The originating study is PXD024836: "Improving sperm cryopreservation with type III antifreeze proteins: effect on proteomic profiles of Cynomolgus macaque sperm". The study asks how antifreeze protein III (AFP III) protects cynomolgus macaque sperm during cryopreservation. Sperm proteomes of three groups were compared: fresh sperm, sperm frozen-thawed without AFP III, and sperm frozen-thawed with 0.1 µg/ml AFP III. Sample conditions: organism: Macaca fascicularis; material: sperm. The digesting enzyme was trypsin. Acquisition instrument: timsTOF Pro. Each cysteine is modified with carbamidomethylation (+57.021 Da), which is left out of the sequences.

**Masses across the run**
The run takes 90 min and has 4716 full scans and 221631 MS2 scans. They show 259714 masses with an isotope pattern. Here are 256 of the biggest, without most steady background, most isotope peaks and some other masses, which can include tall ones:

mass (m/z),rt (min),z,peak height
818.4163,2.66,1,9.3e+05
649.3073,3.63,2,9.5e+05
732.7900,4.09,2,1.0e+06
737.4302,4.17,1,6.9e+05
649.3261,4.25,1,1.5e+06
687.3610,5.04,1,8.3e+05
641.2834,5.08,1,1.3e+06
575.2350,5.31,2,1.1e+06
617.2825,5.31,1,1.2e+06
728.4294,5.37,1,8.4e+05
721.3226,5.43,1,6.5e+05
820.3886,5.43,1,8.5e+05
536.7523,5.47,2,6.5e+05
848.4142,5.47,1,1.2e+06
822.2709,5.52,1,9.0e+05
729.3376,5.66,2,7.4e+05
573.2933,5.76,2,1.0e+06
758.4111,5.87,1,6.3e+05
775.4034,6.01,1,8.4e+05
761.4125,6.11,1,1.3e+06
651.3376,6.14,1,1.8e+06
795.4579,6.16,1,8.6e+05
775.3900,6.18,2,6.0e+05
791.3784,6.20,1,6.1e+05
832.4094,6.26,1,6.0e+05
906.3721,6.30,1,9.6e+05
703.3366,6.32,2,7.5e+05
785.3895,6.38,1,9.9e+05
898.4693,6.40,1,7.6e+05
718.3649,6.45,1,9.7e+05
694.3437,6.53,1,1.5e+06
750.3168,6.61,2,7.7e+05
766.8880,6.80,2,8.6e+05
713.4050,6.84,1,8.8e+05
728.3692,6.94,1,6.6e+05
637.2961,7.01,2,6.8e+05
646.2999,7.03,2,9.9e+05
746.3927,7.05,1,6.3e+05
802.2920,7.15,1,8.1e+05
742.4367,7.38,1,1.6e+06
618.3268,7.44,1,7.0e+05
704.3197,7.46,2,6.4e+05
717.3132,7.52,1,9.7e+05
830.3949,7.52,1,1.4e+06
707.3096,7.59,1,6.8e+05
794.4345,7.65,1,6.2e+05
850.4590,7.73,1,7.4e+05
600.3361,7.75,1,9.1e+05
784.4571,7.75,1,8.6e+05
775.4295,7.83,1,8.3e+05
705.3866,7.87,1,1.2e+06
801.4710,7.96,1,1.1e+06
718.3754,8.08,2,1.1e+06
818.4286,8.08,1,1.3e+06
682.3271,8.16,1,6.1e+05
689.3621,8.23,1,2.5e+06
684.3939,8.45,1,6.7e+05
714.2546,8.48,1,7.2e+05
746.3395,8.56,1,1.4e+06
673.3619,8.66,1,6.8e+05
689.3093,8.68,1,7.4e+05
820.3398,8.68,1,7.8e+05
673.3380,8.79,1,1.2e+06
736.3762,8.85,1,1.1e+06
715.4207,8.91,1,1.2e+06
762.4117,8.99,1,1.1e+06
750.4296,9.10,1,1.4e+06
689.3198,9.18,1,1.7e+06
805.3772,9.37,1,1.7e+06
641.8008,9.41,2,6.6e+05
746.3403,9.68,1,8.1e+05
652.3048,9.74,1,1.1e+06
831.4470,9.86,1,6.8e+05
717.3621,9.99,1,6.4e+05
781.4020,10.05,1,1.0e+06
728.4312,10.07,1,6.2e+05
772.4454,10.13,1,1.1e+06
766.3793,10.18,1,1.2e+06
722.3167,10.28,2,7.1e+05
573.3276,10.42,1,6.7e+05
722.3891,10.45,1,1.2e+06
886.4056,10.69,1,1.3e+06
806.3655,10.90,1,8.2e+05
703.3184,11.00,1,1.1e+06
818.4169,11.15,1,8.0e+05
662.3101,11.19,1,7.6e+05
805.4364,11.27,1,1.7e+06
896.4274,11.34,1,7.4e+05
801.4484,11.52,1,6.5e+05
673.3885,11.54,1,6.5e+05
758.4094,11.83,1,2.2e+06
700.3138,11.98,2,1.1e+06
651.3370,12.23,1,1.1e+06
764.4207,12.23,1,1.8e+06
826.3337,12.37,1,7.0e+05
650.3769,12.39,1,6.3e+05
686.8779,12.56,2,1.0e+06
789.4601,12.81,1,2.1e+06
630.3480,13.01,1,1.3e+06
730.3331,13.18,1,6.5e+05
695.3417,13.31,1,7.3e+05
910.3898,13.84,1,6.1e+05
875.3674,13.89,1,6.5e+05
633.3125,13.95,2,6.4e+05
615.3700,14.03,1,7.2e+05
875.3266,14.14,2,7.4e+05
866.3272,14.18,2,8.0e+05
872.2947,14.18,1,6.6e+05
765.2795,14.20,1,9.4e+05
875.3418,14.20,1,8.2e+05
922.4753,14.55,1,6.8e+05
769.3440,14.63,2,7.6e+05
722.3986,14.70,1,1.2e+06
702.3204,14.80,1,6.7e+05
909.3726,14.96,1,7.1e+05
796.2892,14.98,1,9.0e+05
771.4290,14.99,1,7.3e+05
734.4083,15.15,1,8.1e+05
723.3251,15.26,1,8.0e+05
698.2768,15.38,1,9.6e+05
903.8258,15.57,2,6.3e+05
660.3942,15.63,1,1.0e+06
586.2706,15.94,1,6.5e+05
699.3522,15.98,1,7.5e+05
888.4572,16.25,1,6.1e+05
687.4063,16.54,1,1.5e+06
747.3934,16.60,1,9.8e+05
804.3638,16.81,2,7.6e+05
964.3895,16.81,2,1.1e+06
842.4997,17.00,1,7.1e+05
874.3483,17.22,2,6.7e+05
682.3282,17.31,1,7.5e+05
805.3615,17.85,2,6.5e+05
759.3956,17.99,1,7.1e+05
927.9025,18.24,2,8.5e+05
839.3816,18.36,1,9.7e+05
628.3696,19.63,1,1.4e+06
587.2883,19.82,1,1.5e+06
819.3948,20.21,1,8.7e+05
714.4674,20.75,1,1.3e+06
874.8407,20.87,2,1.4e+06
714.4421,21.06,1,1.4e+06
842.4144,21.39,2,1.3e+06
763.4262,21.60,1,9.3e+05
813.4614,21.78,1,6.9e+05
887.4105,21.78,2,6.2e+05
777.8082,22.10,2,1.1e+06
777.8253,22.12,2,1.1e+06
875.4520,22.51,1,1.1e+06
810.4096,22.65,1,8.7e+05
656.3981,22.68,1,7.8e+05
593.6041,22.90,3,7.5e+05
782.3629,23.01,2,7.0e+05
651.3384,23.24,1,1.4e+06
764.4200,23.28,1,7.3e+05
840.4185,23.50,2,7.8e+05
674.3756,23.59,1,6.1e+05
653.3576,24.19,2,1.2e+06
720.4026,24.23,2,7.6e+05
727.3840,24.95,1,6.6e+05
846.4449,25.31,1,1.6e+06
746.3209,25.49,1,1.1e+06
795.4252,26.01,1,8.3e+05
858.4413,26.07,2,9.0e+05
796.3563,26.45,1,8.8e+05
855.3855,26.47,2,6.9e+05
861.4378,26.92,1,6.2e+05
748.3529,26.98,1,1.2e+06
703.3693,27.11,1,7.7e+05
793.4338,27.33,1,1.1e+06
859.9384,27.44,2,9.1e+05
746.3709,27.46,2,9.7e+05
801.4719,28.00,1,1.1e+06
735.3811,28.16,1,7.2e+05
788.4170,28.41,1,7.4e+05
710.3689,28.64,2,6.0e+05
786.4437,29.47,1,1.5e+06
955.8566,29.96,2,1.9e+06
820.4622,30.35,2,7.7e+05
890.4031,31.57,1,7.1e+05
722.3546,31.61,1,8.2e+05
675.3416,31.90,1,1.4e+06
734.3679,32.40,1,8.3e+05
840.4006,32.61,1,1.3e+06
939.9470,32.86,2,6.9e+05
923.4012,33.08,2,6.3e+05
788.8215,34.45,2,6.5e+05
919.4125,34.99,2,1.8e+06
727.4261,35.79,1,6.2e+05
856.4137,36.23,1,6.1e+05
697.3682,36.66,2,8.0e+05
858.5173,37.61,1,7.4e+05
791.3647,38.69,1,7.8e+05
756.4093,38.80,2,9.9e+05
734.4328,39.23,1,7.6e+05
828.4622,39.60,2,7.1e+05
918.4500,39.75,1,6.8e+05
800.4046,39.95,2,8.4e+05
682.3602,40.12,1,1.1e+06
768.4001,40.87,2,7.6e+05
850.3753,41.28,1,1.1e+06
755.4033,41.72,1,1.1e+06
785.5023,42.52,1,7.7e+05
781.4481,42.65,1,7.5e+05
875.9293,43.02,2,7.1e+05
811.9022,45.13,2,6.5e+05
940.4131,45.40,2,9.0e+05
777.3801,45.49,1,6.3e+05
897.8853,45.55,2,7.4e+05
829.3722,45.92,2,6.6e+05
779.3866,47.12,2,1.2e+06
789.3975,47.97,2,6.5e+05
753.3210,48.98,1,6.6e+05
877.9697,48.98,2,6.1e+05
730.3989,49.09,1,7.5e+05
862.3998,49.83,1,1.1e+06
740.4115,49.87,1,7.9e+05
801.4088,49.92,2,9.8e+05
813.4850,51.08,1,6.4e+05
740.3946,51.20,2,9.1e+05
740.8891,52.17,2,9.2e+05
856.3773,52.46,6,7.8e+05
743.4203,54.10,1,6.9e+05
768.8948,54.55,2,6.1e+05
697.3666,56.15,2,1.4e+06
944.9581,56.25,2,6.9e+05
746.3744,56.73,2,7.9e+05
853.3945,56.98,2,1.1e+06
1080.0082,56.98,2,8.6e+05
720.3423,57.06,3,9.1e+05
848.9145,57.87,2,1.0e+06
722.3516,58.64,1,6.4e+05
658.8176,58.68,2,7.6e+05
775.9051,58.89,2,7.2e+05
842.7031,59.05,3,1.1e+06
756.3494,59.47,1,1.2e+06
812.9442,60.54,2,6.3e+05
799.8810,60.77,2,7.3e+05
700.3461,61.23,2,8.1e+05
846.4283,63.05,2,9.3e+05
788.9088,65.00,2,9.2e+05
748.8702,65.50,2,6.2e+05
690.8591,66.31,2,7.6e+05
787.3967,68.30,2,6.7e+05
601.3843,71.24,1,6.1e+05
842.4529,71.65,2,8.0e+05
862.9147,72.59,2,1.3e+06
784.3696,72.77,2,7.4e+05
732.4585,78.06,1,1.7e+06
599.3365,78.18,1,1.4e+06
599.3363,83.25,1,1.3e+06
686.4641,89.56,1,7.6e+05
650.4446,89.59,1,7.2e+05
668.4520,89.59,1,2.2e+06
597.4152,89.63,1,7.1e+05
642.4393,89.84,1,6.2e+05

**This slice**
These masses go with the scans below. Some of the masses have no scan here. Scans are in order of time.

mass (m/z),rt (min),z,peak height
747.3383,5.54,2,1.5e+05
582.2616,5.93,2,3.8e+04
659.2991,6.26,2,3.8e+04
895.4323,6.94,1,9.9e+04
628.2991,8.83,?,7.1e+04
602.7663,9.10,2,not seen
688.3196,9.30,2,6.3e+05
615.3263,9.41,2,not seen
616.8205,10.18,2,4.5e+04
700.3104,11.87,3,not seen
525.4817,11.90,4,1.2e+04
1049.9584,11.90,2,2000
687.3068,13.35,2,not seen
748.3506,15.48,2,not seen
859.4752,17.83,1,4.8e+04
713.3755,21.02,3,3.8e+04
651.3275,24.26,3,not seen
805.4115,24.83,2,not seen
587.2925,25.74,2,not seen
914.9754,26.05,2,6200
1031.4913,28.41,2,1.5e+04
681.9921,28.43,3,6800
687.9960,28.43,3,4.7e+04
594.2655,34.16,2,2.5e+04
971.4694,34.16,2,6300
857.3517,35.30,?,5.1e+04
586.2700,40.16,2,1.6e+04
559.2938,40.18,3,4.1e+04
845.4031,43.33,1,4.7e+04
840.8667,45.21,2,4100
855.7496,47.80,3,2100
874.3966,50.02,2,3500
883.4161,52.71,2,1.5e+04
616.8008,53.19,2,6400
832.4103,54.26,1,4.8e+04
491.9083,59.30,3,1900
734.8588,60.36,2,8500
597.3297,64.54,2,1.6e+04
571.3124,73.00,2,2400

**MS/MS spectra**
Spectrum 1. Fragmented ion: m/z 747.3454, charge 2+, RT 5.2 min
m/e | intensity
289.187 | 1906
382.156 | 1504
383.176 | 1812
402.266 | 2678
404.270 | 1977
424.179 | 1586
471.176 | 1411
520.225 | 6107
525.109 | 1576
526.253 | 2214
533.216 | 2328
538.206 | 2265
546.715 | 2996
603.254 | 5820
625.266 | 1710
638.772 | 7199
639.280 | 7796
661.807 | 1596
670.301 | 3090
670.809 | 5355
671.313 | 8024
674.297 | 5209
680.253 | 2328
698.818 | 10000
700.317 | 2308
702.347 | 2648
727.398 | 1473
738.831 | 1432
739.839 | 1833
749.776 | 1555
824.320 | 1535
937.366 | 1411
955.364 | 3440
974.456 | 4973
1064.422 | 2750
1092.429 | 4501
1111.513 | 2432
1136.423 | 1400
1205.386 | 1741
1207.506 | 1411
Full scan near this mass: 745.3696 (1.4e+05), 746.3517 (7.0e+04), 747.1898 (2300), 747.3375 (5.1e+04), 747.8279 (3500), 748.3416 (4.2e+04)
Match: PGPMHCSSTHIAAK, 0.99
Fragment assignments:
| m/z | ion |
|---|---|
| 698.818 | y13++ |
| 638.772 | b12++ |
| 520.225 | b5 |
| 603.254 | b11++ |
| 674.297 | b13++ |
| 974.456 | y9 |
| 1092.429 | b10 |
| 955.364 | b9 |
| 670.301 | y12++ |
| 546.715 | b10++ |
| 1064.422 | a10 |
| 402.266 | y4 |
| 1111.513 | y10 |
| 680.253 | b6 |
| 289.187 | y3 |
| 383.176 | b4 |
| 661.807 | y12-NH3++ |
| 727.398 | y7 |
| 738.831 | parent-NH3++ |
| 937.366 | b9-H2O |

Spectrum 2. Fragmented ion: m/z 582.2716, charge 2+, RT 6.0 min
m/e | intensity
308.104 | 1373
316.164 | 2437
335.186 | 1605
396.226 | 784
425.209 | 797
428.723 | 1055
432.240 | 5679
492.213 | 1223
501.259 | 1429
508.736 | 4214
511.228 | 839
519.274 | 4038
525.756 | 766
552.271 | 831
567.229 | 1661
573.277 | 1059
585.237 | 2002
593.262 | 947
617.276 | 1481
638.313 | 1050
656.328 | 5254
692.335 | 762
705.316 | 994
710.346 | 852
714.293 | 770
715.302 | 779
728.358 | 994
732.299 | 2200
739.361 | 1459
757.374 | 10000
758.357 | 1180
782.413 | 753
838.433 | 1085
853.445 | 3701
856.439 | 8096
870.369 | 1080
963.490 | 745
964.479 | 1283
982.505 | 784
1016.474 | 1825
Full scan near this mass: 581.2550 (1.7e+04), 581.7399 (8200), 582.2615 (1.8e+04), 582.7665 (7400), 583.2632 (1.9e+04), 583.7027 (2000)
Match: FCVTHSPSTK, 0.99
Fragment assignments:
| m/z | ion |
|---|---|
| 757.374 | y7 |
| 856.439 | y8 |
| 432.240 | y4 |
| 656.328 | y6 |
| 508.736 | y9++ |
| 519.274 | y5 |
| 732.299 | b6 |
| 1016.474 | y9 |
| 335.186 | y3 |
| 739.361 | y7-H2O |
| 501.259 | y5-H2O |
| 308.104 | b2 |
| 838.433 | y8-H2O |
| 573.277 | parent-H2O++ |
| 428.723 | y8++ |
| 638.313 | y6-H2O |
| 425.209 | VTHS internal |
| 714.293 | b6-H2O |

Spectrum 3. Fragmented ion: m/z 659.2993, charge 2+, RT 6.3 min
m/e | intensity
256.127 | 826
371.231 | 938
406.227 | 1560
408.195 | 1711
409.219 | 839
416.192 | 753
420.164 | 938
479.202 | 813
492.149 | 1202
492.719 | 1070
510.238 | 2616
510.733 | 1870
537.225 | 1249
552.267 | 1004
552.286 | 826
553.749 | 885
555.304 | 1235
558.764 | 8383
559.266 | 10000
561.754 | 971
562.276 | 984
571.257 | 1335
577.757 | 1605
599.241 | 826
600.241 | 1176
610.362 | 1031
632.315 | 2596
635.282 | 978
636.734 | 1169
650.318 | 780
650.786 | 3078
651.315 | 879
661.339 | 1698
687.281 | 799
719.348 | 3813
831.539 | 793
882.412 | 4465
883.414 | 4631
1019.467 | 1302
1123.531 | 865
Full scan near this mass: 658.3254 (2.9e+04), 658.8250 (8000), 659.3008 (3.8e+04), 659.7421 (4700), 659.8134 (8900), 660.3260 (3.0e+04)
Match: SNPHYSPETSAK, 0.99
Fragment assignments:
| m/z | ion |
|---|---|
| 559.266 | y10++ isotope |
| 558.764 | y10++ |
| 883.414 | y8 isotope |
| 882.412 | y8 |
| 719.348 | y7 |
| 650.786 | parent-NH3++ |
| 510.238 | y9++ |
| 632.315 | y6 |
| 406.227 | y4 |
| 1019.467 | y9 |

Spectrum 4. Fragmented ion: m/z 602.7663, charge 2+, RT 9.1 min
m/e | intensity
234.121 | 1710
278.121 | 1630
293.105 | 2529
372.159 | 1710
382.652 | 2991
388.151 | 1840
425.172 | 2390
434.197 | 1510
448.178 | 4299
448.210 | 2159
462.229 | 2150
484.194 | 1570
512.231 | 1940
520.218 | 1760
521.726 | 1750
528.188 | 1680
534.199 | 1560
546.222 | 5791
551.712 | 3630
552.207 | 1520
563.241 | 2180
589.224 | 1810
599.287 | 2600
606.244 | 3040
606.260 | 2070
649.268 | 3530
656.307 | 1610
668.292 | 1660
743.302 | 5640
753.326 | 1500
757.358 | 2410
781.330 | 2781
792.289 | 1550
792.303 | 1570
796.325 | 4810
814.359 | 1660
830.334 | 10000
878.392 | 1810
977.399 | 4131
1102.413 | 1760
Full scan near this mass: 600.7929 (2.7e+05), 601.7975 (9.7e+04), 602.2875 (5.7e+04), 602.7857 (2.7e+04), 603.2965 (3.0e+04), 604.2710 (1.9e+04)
Match: LNFSHGTHEY, 0.99
Fragment assignments:
| m/z | ion |
|---|---|
| 830.334 | y7 |
| 546.222 | y9++ |
| 743.302 | y6 |
| 448.178 | y3 |
| 977.399 | y8 |
| 606.244 | y5 |
| 599.287 | b5 |
| 757.358 | b7 |
| 425.172 | GTHE internal |
| 462.229 | b4 |
| 512.231 | b9++ |
| 372.159 | y6++ |
| 656.307 | b6 |

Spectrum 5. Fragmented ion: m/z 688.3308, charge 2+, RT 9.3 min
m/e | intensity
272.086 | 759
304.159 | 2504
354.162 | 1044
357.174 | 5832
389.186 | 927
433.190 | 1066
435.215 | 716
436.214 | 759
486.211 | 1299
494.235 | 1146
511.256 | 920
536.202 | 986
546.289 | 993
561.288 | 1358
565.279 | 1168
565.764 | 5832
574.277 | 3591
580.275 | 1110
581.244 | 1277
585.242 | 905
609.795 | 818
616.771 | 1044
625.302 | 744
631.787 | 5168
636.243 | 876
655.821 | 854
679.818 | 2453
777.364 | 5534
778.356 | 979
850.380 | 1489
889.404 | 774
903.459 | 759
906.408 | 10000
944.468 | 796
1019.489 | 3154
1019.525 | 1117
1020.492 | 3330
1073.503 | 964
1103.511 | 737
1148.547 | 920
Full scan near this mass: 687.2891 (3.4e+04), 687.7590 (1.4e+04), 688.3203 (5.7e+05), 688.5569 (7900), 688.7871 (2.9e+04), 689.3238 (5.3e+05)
Match: LDQLESEKEER, 0.99
Fragment assignments:
| m/z | ion |
|---|---|
| 906.408 | y7 |
| 357.174 | b3 |
| 565.764 | y9-NH3++ |
| 777.364 | y6 |
| 631.787 | y10++ |
| 574.277 | y9++ |
| 1020.492 | y8 isotope |
| 1019.489 | y8 |
| 304.159 | y2 |
| 679.818 | parent-NH3++ |
| 561.288 | y4 |
| 486.211 | DQLE internal |
| 389.186 | y6++ |

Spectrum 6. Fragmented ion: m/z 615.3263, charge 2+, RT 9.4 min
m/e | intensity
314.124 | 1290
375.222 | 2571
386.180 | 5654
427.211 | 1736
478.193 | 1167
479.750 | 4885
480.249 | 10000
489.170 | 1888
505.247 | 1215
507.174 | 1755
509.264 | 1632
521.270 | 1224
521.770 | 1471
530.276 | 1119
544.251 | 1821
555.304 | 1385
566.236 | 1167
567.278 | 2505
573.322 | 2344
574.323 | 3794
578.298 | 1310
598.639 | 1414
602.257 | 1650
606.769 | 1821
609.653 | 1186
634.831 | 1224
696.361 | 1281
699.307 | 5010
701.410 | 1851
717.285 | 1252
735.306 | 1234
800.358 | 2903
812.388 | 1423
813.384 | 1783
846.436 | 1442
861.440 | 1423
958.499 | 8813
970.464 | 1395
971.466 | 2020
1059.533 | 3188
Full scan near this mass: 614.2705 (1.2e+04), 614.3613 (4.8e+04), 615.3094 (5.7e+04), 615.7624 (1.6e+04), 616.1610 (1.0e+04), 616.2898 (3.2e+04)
Match: GITPCKPTDIK, 0.99
Fragment assignments:
| m/z | ion |
|---|---|
| 958.499 | y8 |
| 386.180 | PCK internal |
| 699.307 | PCKPTD internal |
| 479.750 | y8++ |
| 1059.533 | y9 |
| 375.222 | y3 |
| 573.322 | y5 |
| 701.410 | y6 |
| 521.770 | y9-NH3++ |
| 861.440 | y7 |
| 970.464 | b9 |
| 555.304 | y5-H2O |
| 578.298 | y10-NH3++ |
| 521.270 | y9-H2O++ |
| 530.276 | y9++ |

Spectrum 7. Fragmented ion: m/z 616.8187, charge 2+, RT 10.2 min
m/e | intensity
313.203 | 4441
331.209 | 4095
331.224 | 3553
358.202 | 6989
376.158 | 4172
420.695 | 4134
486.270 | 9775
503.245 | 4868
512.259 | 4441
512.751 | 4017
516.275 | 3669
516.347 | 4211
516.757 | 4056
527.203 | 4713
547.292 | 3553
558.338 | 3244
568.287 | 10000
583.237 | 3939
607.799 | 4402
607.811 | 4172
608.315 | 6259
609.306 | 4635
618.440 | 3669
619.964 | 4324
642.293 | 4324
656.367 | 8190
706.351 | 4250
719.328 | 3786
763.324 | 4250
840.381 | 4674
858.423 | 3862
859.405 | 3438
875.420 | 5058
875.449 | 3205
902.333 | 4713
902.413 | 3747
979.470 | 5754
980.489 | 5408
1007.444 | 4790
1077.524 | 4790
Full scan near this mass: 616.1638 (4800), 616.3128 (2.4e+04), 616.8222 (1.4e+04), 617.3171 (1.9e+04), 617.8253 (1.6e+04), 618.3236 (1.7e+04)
Match: PLFQAETDRR, 0.95
Fragment assignments:
| m/z | ion |
|---|---|
| 568.287 | y9++ |
| 486.270 | b4 |
| 608.315 | parent-NH3++ |
| 875.420 | y7 |
| 503.245 | y8-NH3++ |
| 607.811 | parent-H2O++ |
| 858.423 | y7-NH3 |
| 902.413 | b8 |
| 331.224 | y2 |
| 547.292 | y4 |

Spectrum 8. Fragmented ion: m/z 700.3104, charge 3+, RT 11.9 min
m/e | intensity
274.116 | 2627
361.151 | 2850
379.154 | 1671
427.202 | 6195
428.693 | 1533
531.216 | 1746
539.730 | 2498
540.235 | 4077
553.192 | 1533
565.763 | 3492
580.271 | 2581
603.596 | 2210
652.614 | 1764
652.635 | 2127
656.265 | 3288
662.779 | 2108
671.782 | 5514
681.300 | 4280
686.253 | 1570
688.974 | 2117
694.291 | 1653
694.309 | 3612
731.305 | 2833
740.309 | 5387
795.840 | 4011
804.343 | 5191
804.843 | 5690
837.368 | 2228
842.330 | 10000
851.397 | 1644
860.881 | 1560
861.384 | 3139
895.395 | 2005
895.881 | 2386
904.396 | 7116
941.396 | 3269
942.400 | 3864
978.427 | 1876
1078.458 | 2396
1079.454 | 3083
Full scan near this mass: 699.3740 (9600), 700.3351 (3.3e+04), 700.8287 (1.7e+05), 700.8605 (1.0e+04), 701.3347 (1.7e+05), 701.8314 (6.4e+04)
Match: GSFSIQHTYHVDANDHDR, 0.99
Fragment assignments:
| m/z | ion |
|---|---|
| 842.330 | y7 |
| 904.396 | y15++ |
| 427.202 | y3 |
| 804.843 | y13++ isotope |
| 671.782 | y11++ |
| 740.309 | y12++ |
| 804.343 | y13++ |
| 681.300 | y17+++ |
| 795.840 | y13-NH3++ |
| 942.400 | y8 isotope |
| 694.309 | parent-H2O+++ |
| 656.265 | y5 |
| 941.396 | y8 |
| 861.384 | y14++ isotope |
| 1079.454 | y9 isotope |
| 361.151 | b4-H2O |
| 731.305 | y12-H2O++ |
| 274.116 | b3-H2O |
| 539.730 | y9++ |
| 1078.458 | y9 |
| 895.881 | y15-NH3++ |
| 662.779 | y11-H2O++ |
| 895.395 | y15-H2O++ |
| 531.216 | y9-NH3++ |
| 379.154 | b4 |
| 860.881 | y14++ |

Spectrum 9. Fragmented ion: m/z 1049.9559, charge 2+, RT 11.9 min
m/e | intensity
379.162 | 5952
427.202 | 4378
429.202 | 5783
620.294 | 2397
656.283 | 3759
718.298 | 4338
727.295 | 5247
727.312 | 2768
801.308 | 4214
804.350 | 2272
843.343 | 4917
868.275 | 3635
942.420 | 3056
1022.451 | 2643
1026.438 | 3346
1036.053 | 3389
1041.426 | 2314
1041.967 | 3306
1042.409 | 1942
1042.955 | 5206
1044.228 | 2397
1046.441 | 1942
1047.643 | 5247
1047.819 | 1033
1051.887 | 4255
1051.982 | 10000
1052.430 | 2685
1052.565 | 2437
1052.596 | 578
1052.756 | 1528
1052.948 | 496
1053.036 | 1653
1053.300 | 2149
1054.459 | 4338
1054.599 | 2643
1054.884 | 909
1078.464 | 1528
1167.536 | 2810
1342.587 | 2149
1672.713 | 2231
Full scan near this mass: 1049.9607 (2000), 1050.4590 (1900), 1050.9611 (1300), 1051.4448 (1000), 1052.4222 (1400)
Same neutral mass as scan 8, in a different charge state and at about the same time. Recurring here: that scan's b4, y3, y9 and y13++.
Match: GSFSIQHTYHVDANDHDR, 0.90
Fragment assignments:
| m/z | ion |
|---|---|
| 379.162 | b4 |
| 427.202 | y3 |
| 656.283 | y5 |
| 727.312 | y6 |
| 620.294 | b6 |
| 804.350 | y13++ |
| 1672.713 | b15 |
| 1342.587 | y11 |
| 1078.464 | y9 |

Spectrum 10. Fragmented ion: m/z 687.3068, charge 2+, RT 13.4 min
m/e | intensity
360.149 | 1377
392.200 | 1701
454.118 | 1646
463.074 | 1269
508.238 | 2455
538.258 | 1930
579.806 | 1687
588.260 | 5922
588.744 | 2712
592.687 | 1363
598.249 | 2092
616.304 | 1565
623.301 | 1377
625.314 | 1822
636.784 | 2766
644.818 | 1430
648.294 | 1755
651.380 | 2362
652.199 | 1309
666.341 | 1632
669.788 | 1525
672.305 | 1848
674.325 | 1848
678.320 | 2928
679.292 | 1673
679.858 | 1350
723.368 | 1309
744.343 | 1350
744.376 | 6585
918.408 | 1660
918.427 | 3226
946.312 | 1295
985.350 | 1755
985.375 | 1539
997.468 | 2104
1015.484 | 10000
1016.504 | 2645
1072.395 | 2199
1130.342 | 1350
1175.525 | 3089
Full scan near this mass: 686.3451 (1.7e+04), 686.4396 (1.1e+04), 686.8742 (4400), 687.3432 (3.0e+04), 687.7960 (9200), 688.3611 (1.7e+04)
Match: TPCPSSPEELEK, 0.99
Fragment assignments:
| m/z | ion |
|---|---|
| 1015.484 | y9 |
| 744.376 | y6 |
| 588.260 | y10++ |
| 918.427 | y8 |
| 1175.525 | y10 |
| 678.320 | parent-H2O++ |
| 636.784 | y11++ |
| 508.238 | y9++ |
| 997.468 | y9-H2O |
| 985.375 | b9 |

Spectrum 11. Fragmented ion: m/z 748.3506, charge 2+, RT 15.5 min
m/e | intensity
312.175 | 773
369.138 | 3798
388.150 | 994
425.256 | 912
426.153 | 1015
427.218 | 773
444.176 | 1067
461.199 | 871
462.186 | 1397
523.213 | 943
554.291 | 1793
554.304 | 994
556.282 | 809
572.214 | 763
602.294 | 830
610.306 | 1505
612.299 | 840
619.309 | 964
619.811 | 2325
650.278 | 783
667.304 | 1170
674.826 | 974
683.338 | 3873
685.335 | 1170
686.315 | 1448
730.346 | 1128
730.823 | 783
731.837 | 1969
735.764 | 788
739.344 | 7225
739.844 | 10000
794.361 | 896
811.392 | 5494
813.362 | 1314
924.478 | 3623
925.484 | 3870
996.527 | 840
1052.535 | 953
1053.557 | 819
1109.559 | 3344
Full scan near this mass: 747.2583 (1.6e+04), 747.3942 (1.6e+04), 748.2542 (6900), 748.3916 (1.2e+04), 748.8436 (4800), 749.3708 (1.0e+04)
Match: EEQGQLQEELHR, 0.99
Fragment assignments:
| m/z | ion |
|---|---|
| 739.844 | parent-NH3++ |
| 739.344 | parent-H2O++ |
| 811.392 | y6 |
| 683.338 | y5 |
| 925.484 | y7 isotope |
| 369.138 | b3-H2O |
| 924.478 | y7 |
| 1109.559 | y9 |
| 610.306 | y10-H2O++ |
| 813.362 | b7 |
| 667.304 | b6-H2O |
| 426.153 | b4-H2O |
| 554.304 | y4 |
| 674.826 | y11-H2O++ |
| 619.309 | y10++ |
| 1052.535 | y8 |
| 425.256 | y3 |
| 794.361 | y6-NH3 |
| 312.175 | y2 |
| 572.214 | b5 |

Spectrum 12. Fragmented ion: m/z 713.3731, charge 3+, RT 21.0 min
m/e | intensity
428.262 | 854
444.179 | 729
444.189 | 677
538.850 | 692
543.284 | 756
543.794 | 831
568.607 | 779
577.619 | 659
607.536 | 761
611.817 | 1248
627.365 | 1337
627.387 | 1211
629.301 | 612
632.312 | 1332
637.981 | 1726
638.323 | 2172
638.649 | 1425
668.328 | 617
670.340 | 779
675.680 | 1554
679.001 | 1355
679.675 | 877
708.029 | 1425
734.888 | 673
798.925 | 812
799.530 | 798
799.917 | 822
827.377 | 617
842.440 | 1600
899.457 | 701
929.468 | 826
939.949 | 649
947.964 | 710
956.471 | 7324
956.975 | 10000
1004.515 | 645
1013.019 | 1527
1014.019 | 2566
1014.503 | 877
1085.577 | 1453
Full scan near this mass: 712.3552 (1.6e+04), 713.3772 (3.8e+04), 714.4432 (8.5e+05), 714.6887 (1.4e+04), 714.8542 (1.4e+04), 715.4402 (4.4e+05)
Match: LLGGNSQFVHPSHHPEIIR, 0.99
Fragment assignments:
| m/z | ion |
|---|---|
| 956.975 | y17++ isotope |
| 956.471 | y17++ |
| 842.440 | y14++ |
| 675.680 | y18+++ |
| 1013.019 | y18++ |
| 1085.577 | y9 |
| 611.817 | y10++ |
| 627.387 | y5 |
| 798.925 | y13++ |
| 670.340 | b7 |
| 543.284 | y9++ |
| 947.964 | y17-NH3++ |
| 899.457 | y15++ |
| 734.888 | y12++ |
| 1004.515 | y18-NH3++ |

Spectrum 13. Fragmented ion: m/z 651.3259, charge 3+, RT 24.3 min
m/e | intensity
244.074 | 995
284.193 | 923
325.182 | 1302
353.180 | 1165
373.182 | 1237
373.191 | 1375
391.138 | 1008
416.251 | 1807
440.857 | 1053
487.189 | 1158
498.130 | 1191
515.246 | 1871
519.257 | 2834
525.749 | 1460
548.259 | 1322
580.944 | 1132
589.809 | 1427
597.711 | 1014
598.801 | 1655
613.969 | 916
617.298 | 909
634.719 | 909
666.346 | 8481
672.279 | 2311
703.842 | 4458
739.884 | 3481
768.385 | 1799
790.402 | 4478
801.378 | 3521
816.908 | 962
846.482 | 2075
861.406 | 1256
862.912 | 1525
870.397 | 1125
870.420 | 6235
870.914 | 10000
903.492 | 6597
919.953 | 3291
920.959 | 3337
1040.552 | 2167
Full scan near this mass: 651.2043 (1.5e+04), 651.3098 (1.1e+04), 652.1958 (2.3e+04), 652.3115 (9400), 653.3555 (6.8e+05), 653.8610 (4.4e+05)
Match: IVCTFPGHHGPVYALQR, 0.99
Fragment assignments:
| m/z | ion |
|---|---|
| 870.914 | y15++ isotope |
| 666.346 | y12++ |
| 903.492 | y8 |
| 870.420 | y15++ |
| 790.402 | y14++ |
| 739.884 | y13++ |
| 919.953 | y16++ |
| 1040.552 | y9 |
| 846.482 | y7 |
| 416.251 | y3 |
| 373.191 | b3 |
| 861.406 | y15-H2O++ |

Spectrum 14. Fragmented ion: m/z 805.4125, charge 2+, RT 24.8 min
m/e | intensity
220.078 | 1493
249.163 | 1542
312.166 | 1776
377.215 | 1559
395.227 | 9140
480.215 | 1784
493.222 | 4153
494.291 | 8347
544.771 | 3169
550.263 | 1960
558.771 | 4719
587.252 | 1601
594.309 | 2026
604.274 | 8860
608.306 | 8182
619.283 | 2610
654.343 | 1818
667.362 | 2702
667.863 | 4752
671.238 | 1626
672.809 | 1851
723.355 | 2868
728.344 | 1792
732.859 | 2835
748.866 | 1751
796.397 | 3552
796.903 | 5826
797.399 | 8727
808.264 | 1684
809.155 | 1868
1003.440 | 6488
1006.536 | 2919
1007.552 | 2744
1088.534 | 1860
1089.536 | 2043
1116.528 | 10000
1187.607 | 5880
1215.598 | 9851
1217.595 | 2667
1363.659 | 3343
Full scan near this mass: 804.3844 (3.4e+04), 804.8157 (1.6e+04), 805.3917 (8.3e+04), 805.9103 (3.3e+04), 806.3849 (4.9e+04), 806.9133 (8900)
Match: FEGNRPTNSIVFTK, 0.85
Fragment assignments:
| m/z | ion |
|---|---|
| 1116.528 | b10 |
| 1215.598 | b11 |
| 395.227 | y3 |
| 604.274 | b5 |
| 797.399 | parent-NH3++ isotope |
| 494.291 | y4 |
| 608.306 | b11++ |
| 1003.440 | b9 |
| 1187.607 | a11 |
| 796.903 | parent-NH3++ |
| 558.771 | b10++ |
| 493.222 | b9-H2O++ |
| 796.397 | parent-H2O++ |
| 1006.536 | y9 |
| 723.355 | b13-H2O++ |
| 667.362 | y12++ |
| 1089.536 | a10 isotope |
| 550.263 | b10-NH3++ |
| 1088.534 | a10 |
| 587.252 | b5-NH3 |
| 377.215 | y3-H2O |

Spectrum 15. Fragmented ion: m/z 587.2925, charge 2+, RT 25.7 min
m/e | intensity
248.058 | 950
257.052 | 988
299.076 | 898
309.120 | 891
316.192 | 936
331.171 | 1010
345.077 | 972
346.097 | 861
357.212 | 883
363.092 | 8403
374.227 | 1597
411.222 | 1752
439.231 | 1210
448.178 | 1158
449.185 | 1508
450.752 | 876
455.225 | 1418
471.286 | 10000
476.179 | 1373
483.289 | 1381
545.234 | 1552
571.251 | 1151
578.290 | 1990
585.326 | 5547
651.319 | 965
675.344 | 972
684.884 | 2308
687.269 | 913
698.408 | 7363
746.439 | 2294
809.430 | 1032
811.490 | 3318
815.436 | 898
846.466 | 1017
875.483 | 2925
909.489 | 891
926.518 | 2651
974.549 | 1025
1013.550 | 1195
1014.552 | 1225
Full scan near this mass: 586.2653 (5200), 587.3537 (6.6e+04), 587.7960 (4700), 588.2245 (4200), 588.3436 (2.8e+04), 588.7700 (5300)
Match: CSDLLNPNLK, 0.99
Fragment assignments:
| m/z | ion |
|---|---|
| 471.286 | y4 |
| 363.092 | b3 |
| 698.408 | y6 |
| 585.326 | y5 |
| 811.490 | y7 |
| 926.518 | y8 |
| 578.290 | parent-H2O++ |
| 476.179 | b4 |
| 1014.552 | y9 isotope |
| 1013.550 | y9 |
| 448.178 | a4 |
| 571.251 | b5-H2O |
| 345.077 | b3-H2O |
| 909.489 | y8-NH3 |
| 357.212 | y3-NH3 |

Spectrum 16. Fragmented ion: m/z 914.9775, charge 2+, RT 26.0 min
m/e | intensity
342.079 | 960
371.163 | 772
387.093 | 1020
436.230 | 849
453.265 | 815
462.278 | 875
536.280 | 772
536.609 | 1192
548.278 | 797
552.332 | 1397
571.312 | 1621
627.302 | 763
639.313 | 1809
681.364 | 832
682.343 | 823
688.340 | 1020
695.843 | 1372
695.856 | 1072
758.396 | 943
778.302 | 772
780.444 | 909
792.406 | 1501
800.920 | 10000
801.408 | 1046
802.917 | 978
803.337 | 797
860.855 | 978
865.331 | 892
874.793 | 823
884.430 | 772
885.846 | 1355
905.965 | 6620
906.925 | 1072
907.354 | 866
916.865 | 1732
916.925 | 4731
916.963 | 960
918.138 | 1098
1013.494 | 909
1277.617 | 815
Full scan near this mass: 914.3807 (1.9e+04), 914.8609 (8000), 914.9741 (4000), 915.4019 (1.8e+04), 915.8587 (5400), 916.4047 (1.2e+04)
Match: EVPLLHQQQGQGPLER, 0.90
Fragment assignments:
| m/z | ion |
|---|---|
| 800.920 | y14++ |
| 905.965 | parent-H2O++ |
| 639.313 | y11++ |
| 571.312 | y5 |
| 792.406 | y14-NH3++ |
| 552.332 | b5 |
| 695.856 | y12++ |
| 681.364 | y6-H2O |
| 682.343 | y6-NH3 |
| 1277.617 | y11 |
| 371.163 | QGQG internal |

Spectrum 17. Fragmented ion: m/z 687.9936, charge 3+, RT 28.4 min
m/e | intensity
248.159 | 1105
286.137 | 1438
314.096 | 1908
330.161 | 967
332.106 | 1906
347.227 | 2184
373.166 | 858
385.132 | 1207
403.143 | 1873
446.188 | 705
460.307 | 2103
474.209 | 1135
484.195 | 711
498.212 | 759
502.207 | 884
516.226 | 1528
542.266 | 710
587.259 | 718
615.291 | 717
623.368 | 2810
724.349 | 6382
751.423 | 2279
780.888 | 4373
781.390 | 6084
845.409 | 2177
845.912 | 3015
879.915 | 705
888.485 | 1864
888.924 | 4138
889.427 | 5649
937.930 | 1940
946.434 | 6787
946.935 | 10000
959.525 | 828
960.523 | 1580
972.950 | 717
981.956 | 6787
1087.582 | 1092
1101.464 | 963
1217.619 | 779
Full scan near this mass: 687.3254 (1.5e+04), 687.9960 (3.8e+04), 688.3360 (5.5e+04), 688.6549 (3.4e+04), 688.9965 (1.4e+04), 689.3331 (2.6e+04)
Match: VADSELACEQAHQYLVTK, 0.99
Fragment assignments:
| m/z | ion |
|---|---|
| 946.935 | y16++ isotope |
| 946.434 | y16++ |
| 981.956 | y17++ |
| 724.349 | y12++ |
| 781.390 | y13++ isotope |
| 889.427 | y15++ isotope |
| 780.888 | y13++ |
| 888.924 | y15++ |
| 845.912 | y14++ isotope |
| 623.368 | y5 |
| 751.423 | y6 |
| 347.227 | y3 |
| 845.409 | y14++ |
| 460.307 | y4 |
| 937.930 | y16-NH3++ |
| 314.096 | DSE-H2O internal |
| 332.106 | DSE internal |
| 403.143 | ADSE internal |
| 888.485 | y7 |
| 286.137 | b3 |
| 248.159 | y2 |
| 1087.582 | y9 |
| 330.161 | SEL internal |
| 502.207 | b5 |
| 373.166 | b4 |
| 959.525 | y8 |
| 615.291 | b6 |
| 972.950 | y17-H2O++ |
| 484.195 | b5-H2O |
| 542.266 | HQYL internal |
| 879.915 | y15-H2O++ |

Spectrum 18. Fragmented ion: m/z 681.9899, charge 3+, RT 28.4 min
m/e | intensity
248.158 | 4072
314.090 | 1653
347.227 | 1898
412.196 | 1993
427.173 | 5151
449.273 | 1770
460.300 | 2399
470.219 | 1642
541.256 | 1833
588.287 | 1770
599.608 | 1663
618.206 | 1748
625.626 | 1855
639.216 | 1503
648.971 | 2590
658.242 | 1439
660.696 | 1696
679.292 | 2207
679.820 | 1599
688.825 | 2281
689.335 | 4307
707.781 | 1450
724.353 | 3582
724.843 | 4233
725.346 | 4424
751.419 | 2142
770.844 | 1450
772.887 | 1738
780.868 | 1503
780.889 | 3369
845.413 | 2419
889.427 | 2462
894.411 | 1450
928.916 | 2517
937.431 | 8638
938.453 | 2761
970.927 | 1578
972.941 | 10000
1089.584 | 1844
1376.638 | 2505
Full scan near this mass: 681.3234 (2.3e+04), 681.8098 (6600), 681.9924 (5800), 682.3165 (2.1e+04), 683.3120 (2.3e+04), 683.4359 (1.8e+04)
Match: VADS(-18.01)ELACEQAHQYLVTK, 0.20; VAD(-18.01)SELACEQAHQYLVTK, 0.20
Positional isomers that this scan does not fully resolve.
Fragment assignments, assuming the first:
| m/z | ion |
|---|---|
| 972.941 | y17++ |
| 937.431 | y16++ |
| 248.158 | y2 |
| 724.353 | y12++ |
| 780.889 | y13++ |
| 648.971 | y17+++ |
| 928.916 | y16-NH3++ |
| 1376.638 | y11 |
| 845.413 | y14++ |
| 460.300 | y4 |
| 688.825 | y11++ |
| 751.419 | y6 |
| 347.227 | y3 |
| 679.820 | y11-H2O++ |

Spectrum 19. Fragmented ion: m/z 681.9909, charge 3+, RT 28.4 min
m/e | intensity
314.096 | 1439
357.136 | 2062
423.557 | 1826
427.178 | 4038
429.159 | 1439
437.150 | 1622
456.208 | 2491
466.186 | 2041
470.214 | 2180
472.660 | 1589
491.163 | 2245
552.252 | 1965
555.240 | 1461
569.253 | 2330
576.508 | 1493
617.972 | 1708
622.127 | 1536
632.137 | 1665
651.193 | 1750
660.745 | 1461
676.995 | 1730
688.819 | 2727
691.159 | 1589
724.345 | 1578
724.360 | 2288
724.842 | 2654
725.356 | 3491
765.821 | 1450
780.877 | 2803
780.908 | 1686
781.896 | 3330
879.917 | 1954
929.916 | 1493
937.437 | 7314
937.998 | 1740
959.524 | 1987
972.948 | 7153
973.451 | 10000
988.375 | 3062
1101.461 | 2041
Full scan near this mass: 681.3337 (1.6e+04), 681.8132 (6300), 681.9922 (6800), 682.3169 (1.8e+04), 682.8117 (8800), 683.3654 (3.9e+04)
Match: VADS(-18.01)ELACEQAHQYLVTK, 0.20; VADSE(-18.01)LACEQAHQYLVTK, 0.15
Positional isomers that this scan does not fully resolve.
Fragment assignments, assuming the first:
| m/z | ion |
|---|---|
| 973.451 | y17++ isotope |
| 937.437 | y16++ |
| 972.948 | y17++ |
| 427.178 | DS(-18.01)EL internal |
| 688.819 | y11++ |
| 724.360 | y12++ |
| 466.186 | b5-H2O |
| 959.524 | y8 |
| 879.917 | y15++ |
| 780.908 | y13++ |
| 314.096 | DS(-18.01)E internal |

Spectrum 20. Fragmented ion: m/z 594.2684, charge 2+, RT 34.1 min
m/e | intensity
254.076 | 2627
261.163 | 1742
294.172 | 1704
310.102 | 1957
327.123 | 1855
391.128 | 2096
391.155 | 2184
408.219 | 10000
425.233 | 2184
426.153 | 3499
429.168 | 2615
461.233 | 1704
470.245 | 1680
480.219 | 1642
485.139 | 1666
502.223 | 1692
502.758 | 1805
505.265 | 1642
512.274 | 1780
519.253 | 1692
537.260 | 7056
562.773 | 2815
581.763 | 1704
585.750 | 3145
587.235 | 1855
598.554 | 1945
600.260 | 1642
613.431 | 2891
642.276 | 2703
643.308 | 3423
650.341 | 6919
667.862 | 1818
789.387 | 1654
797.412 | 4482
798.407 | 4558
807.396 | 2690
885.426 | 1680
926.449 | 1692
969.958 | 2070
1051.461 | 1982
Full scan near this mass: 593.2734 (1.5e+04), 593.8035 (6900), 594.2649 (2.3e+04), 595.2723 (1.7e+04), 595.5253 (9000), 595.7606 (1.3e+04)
Match: M(+15.99)NEFLENFK, 0.99
Fragment assignments:
| m/z | ion |
|---|---|
| 408.219 | y3 |
| 537.260 | y4 |
| 650.341 | y5 |
| 797.412 | y6 |
| 585.750 | parent-NH3++ |
| 391.155 | NEF internal |
| 391.128 | b3 |
| 294.172 | y2 |
| 519.253 | y4-H2O |
| 926.449 | y7 |

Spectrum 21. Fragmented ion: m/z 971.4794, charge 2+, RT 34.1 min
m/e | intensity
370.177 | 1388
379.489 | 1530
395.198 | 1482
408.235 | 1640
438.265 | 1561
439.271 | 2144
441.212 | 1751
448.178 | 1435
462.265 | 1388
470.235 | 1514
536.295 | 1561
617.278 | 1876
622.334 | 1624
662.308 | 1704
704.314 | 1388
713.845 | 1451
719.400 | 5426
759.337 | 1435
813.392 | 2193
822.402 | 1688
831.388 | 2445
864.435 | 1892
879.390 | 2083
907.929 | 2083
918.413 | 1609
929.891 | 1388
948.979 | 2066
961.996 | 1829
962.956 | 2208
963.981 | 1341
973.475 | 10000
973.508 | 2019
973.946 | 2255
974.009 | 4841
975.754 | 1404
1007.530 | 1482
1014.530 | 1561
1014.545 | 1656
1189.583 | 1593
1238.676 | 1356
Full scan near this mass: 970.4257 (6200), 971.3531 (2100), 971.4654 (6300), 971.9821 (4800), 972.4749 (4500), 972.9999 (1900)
Match: GIENFTSVSCKPPSPPPK, 0.55
Fragment assignments:
| m/z | ion |
|---|---|
| 719.400 | y7 |
| 831.388 | b8-NH3 |
| 813.392 | y15-NH3++ |
| 662.308 | b6 |
| 918.413 | b9-NH3 |
| 438.265 | y4 |
| 1007.530 | y9 |

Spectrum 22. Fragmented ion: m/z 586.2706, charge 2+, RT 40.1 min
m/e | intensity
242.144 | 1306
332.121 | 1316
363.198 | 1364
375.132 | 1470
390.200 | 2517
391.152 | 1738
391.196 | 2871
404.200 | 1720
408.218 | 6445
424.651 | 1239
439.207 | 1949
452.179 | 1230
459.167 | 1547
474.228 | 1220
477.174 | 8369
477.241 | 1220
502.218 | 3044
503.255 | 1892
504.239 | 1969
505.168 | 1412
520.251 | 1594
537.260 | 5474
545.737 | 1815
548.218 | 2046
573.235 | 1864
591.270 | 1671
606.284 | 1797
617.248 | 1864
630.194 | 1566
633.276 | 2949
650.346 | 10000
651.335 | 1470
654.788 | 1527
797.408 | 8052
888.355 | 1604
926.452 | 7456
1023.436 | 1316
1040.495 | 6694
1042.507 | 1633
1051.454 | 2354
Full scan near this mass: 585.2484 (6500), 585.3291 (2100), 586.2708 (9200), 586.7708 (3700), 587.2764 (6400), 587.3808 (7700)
Compared with scan 20, this peptide measures about 16.00 Da lighter. Shared peaks include that scan's y3, y4, y5, y6 and y7. Moved by the same mass: scan 20's b3 to 375.132.
Match: MNEFLENFK, 0.99
Fragment assignments:
| m/z | ion |
|---|---|
| 650.346 | y5 |
| 797.408 | y6 |
| 926.452 | y7 |
| 1040.495 | y8 |
| 408.218 | y3 |
| 537.260 | y4 |
| 391.196 | y3-NH3 |
| 390.200 | y6-H2O++ |
| 504.239 | NEFL internal |
| 375.132 | b3 |
| 505.168 | b4-NH3 |

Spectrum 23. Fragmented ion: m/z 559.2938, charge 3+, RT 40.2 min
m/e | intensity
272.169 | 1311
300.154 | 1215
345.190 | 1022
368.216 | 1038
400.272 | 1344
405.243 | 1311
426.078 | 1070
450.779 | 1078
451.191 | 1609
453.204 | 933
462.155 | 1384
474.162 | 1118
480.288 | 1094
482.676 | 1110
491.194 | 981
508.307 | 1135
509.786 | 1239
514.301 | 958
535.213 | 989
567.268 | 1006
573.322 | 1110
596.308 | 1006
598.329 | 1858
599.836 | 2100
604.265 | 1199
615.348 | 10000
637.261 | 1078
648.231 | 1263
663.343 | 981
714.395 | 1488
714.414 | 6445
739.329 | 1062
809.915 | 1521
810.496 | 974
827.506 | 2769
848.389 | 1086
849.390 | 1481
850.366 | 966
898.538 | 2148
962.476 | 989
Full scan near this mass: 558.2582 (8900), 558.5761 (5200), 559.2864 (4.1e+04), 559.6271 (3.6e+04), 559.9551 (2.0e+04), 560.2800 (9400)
Match: no peptide assigned

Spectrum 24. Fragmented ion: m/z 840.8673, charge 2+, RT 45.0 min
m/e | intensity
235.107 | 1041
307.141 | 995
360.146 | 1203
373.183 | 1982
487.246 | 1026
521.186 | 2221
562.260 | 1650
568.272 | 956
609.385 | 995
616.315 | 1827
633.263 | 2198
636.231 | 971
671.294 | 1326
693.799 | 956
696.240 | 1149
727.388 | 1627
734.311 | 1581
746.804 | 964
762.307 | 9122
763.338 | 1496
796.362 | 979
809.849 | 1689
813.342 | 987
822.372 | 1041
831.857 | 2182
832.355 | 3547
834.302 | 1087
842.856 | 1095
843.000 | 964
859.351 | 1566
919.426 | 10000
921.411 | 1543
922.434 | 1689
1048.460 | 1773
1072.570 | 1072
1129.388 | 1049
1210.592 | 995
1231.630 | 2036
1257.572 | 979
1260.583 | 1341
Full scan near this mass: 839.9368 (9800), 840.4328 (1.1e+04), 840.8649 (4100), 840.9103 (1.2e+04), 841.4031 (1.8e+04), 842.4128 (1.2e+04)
Match: none found

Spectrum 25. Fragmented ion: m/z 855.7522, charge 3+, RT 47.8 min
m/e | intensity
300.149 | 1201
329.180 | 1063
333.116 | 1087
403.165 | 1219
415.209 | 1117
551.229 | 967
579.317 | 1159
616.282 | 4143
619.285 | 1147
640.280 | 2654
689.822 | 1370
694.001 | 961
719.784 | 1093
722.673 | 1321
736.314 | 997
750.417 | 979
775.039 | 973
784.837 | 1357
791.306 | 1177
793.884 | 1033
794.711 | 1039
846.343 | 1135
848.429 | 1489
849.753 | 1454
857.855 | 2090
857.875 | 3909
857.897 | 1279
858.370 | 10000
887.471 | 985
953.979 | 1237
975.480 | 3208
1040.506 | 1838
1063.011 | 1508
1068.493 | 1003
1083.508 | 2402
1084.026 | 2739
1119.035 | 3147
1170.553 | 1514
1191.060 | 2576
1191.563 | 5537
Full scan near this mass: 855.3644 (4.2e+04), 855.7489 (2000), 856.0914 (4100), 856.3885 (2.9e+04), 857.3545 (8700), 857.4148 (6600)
Match: AIGSASEGAQSSLQEVYHK(+43.01)SMTLK, 0.35
Fragment assignments:
| m/z | ion |
|---|---|
| 1191.563 | y22++ isotope |
| 616.282 | b7 |
| 975.480 | y17++ |
| 1119.035 | y20++ |
| 1191.060 | y22++ |
| 1083.508 | y19++ |
| 849.753 | parent-H2O+++ |
| 579.317 | y5 |
| 329.180 | b4 |
| 887.471 | y7 |
| 750.417 | y6 |

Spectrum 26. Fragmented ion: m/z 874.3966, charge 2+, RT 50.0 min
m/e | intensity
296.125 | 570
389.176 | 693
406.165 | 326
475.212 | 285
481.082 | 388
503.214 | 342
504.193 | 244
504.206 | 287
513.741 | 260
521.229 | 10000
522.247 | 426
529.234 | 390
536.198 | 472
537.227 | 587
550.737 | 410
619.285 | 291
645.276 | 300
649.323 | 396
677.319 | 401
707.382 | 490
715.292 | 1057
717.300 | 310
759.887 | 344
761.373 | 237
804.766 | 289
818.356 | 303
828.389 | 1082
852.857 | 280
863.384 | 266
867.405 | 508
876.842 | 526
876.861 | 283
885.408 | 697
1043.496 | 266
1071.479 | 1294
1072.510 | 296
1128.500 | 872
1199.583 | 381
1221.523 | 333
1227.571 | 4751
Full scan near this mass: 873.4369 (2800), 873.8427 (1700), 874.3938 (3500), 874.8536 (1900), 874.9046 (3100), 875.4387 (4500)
Match: HEYVGEIGWGVPQYN, 0.99
Fragment assignments:
| m/z | ion |
|---|---|
| 521.229 | y4 |
| 1227.571 | b11 |
| 1071.479 | b9 |
| 828.389 | b7 |
| 715.292 | b6 |
| 1128.500 | b10 |
| 885.408 | b8 |
| 389.176 | PQY internal |
| 296.125 | y2 |
| 867.405 | b8-H2O |
| 677.319 | y6 |
| 529.234 | b4 |
| 406.165 | y3-H2O |
| 504.206 | y4-NH3 |
| 863.384 | y7 |

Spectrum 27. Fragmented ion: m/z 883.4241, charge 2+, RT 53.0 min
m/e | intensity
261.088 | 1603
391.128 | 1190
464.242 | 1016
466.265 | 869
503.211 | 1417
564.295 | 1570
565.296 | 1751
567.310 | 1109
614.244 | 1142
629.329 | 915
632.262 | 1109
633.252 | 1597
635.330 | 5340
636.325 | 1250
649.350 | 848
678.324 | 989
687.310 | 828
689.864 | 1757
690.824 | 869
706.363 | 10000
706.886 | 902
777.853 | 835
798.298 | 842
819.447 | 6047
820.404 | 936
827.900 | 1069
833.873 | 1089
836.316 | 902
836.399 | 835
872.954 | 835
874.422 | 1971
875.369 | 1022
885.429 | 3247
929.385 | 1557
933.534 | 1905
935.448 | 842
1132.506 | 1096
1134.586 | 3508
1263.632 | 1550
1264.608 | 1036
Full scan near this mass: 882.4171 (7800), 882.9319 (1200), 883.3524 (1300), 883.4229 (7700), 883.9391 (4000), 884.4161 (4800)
Match: EMEIESDLLAATNTTK, 0.90
Fragment assignments:
| m/z | ion |
|---|---|
| 706.363 | y7 |
| 819.447 | y8 |
| 635.330 | y6 |
| 1134.586 | y11 |
| 874.422 | parent-H2O++ |
| 261.088 | b2 |
| 564.295 | y5 |
| 929.385 | b8-H2O |
| 1263.632 | y12 |
| 503.211 | b4 |
| 614.244 | b5-H2O |
| 632.262 | b5 |

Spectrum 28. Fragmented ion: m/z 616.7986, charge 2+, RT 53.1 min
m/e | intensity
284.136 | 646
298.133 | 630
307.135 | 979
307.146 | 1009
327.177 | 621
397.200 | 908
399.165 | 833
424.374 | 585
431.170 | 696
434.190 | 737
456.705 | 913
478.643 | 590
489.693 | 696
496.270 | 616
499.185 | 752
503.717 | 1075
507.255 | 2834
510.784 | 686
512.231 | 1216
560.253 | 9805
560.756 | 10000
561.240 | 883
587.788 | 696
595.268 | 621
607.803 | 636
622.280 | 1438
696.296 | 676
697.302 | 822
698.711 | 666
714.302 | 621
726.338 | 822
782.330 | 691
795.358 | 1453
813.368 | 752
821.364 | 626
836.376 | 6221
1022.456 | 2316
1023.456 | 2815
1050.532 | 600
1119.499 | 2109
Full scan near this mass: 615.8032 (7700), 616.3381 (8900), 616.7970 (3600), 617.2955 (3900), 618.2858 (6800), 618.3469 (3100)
Match: IPWDVDTVCK, 0.99
Fragment assignments:
| m/z | ion |
|---|---|
| 560.756 | y9++ isotope |
| 560.253 | y9++ |
| 836.376 | y7 |
| 507.255 | y4 |
| 1023.456 | y8 isotope |
| 1022.456 | y8 |
| 1119.499 | y9 |
| 622.280 | y5 |
| 307.146 | y2 |
| 399.165 | PWD internal |
| 726.338 | b6 |
| 431.170 | DVDT internal |
| 284.136 | PW internal |
| 607.803 | parent-H2O++ |
| 714.302 | PWDVDT internal |

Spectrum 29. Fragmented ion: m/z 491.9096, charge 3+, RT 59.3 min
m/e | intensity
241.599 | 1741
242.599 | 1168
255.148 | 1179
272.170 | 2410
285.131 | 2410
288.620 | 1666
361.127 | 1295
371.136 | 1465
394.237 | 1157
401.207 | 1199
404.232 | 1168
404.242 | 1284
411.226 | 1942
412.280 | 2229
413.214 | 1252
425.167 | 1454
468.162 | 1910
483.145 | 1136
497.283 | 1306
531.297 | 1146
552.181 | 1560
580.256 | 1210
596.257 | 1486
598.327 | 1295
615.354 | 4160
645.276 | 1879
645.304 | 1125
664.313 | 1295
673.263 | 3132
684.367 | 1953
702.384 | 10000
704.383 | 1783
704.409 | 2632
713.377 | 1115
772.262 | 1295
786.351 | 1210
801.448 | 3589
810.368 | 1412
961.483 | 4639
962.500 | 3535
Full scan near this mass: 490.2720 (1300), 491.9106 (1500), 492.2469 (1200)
Match: DLFHCVSFT(-18.01)LPR, 0.40
Fragment assignments:
| m/z | ion |
|---|---|
| 702.384 | y6 |
| 961.483 | y8 |
| 615.354 | y5 |
| 801.448 | y7 |
| 673.263 | b5 |
| 272.170 | y2 |
| 684.367 | y6-H2O |
| 645.276 | a5 |
| 598.327 | y5-NH3 |

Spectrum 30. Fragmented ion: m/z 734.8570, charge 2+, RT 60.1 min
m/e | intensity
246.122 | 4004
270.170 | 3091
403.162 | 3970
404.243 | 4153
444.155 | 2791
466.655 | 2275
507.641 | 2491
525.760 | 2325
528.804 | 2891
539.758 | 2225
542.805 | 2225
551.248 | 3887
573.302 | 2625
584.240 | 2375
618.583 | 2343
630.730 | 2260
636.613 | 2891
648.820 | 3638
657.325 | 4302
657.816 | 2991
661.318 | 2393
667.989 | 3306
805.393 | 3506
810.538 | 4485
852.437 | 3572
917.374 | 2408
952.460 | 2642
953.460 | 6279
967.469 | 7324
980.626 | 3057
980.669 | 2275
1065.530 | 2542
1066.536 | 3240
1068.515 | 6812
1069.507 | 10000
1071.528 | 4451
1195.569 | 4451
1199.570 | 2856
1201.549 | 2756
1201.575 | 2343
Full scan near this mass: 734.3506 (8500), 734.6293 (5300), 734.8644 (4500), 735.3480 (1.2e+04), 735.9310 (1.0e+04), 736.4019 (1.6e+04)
Match: GVLMTDSDFVSAVK, 0.85
Fragment assignments:
| m/z | ion |
|---|---|
| 967.469 | y9 |
| 1068.515 | y10 |
| 404.243 | y4 |
| 852.437 | y8 |
| 1199.570 | y11 |
| 525.760 | y10-H2O++ |

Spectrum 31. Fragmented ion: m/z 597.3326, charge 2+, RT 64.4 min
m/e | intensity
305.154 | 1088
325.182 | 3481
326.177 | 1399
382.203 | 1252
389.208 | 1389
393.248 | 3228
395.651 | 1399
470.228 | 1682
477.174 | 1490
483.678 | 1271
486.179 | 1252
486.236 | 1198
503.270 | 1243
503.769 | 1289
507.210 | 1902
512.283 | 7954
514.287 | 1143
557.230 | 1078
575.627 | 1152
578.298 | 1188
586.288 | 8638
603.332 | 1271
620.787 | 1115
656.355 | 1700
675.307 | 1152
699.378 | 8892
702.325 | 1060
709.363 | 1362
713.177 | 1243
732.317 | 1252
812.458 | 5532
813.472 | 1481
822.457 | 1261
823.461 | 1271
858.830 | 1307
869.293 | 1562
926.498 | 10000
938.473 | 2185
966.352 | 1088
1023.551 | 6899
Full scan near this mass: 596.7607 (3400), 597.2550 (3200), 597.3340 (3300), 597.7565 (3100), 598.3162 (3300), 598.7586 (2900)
Match: GLPNLLTFYR, 0.99
Fragment assignments:
| m/z | ion |
|---|---|
| 926.498 | y7 |
| 699.378 | y5 |
| 586.288 | y4 |
| 512.283 | y8++ |
| 1023.551 | y8 |
| 812.458 | y6 |
| 325.182 | LPN internal |
| 503.769 | y8-NH3++ |
| 382.203 | b4 |
| 503.270 | y8-H2O++ |

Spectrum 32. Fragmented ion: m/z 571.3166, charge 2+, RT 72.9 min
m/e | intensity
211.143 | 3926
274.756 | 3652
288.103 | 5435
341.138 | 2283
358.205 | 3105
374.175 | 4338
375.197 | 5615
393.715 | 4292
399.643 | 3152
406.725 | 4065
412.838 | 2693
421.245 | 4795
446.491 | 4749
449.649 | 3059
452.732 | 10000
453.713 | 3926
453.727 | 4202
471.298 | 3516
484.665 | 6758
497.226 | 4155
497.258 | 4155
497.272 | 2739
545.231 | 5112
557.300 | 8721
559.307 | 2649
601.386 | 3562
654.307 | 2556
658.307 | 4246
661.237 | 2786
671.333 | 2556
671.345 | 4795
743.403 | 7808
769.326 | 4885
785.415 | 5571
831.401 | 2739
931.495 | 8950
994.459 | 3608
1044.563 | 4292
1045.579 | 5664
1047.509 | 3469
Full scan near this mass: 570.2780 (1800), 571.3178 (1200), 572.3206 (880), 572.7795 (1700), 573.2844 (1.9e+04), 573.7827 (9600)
Match: PLFLNPGDLR, 0.80
Fragment assignments:
| m/z | ion |
|---|---|
| 931.495 | y8 |
| 557.300 | y5 |
| 671.345 | y6 |
| 1044.563 | y9 |
| 211.143 | b2 |
| 471.298 | b4 |
| 358.205 | b3 |
| 654.307 | y6-NH3 |

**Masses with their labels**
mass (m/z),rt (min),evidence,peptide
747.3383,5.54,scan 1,PGPMHCSSTHIAAK
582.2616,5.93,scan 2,FCVTHSPSTK
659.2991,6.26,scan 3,SNPHYSPETSAK
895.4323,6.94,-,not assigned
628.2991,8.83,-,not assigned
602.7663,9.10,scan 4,LNFSHGTHEY
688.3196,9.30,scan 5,LDQLESEKEER
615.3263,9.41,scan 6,GITPCKPTDIK
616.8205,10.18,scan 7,PLFQAETDRR
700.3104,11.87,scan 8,GSFSIQHTYHVDANDHDR
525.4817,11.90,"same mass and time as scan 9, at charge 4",GSFSIQHTYHVDANDHDR
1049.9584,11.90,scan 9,GSFSIQHTYHVDANDHDR
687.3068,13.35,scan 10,TPCPSSPEELEK
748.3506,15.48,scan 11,EEQGQLQEELHR
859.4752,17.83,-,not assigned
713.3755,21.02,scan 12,LLGGNSQFVHPSHHPEIIR
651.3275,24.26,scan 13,IVCTFPGHHGPVYALQR
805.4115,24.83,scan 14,FEGNRPTNSIVFTK
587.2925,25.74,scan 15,CSDLLNPNLK
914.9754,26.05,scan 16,EVPLLHQQQGQGPLER
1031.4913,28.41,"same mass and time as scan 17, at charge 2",VADSELACEQAHQYLVTK
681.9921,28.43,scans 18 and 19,VADS(-18.01)ELACEQAHQYLVTK (only a guess)
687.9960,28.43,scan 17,VADSELACEQAHQYLVTK
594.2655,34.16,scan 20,M(+15.99)NEFLENFK
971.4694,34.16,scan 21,GIENFTSVSCKPPSPPPK (uncertain)
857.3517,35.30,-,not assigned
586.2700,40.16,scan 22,MNEFLENFK
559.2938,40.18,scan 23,not assigned
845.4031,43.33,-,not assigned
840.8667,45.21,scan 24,not assigned
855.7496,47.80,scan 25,AIGSASEGAQSSLQEVYHK(+43.01)SMTLK (only a guess)
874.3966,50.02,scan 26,HEYVGEIGWGVPQYN
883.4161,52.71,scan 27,EMEIESDLLAATNTTK
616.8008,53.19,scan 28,IPWDVDTVCK
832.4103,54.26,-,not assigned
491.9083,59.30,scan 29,DLFHCVSFT(-18.01)LPR (only a guess)
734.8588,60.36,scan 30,GVLMTDSDFVSAVK
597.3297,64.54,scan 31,GLPNLLTFYR
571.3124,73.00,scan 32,PLFLNPGDLR (uncertain)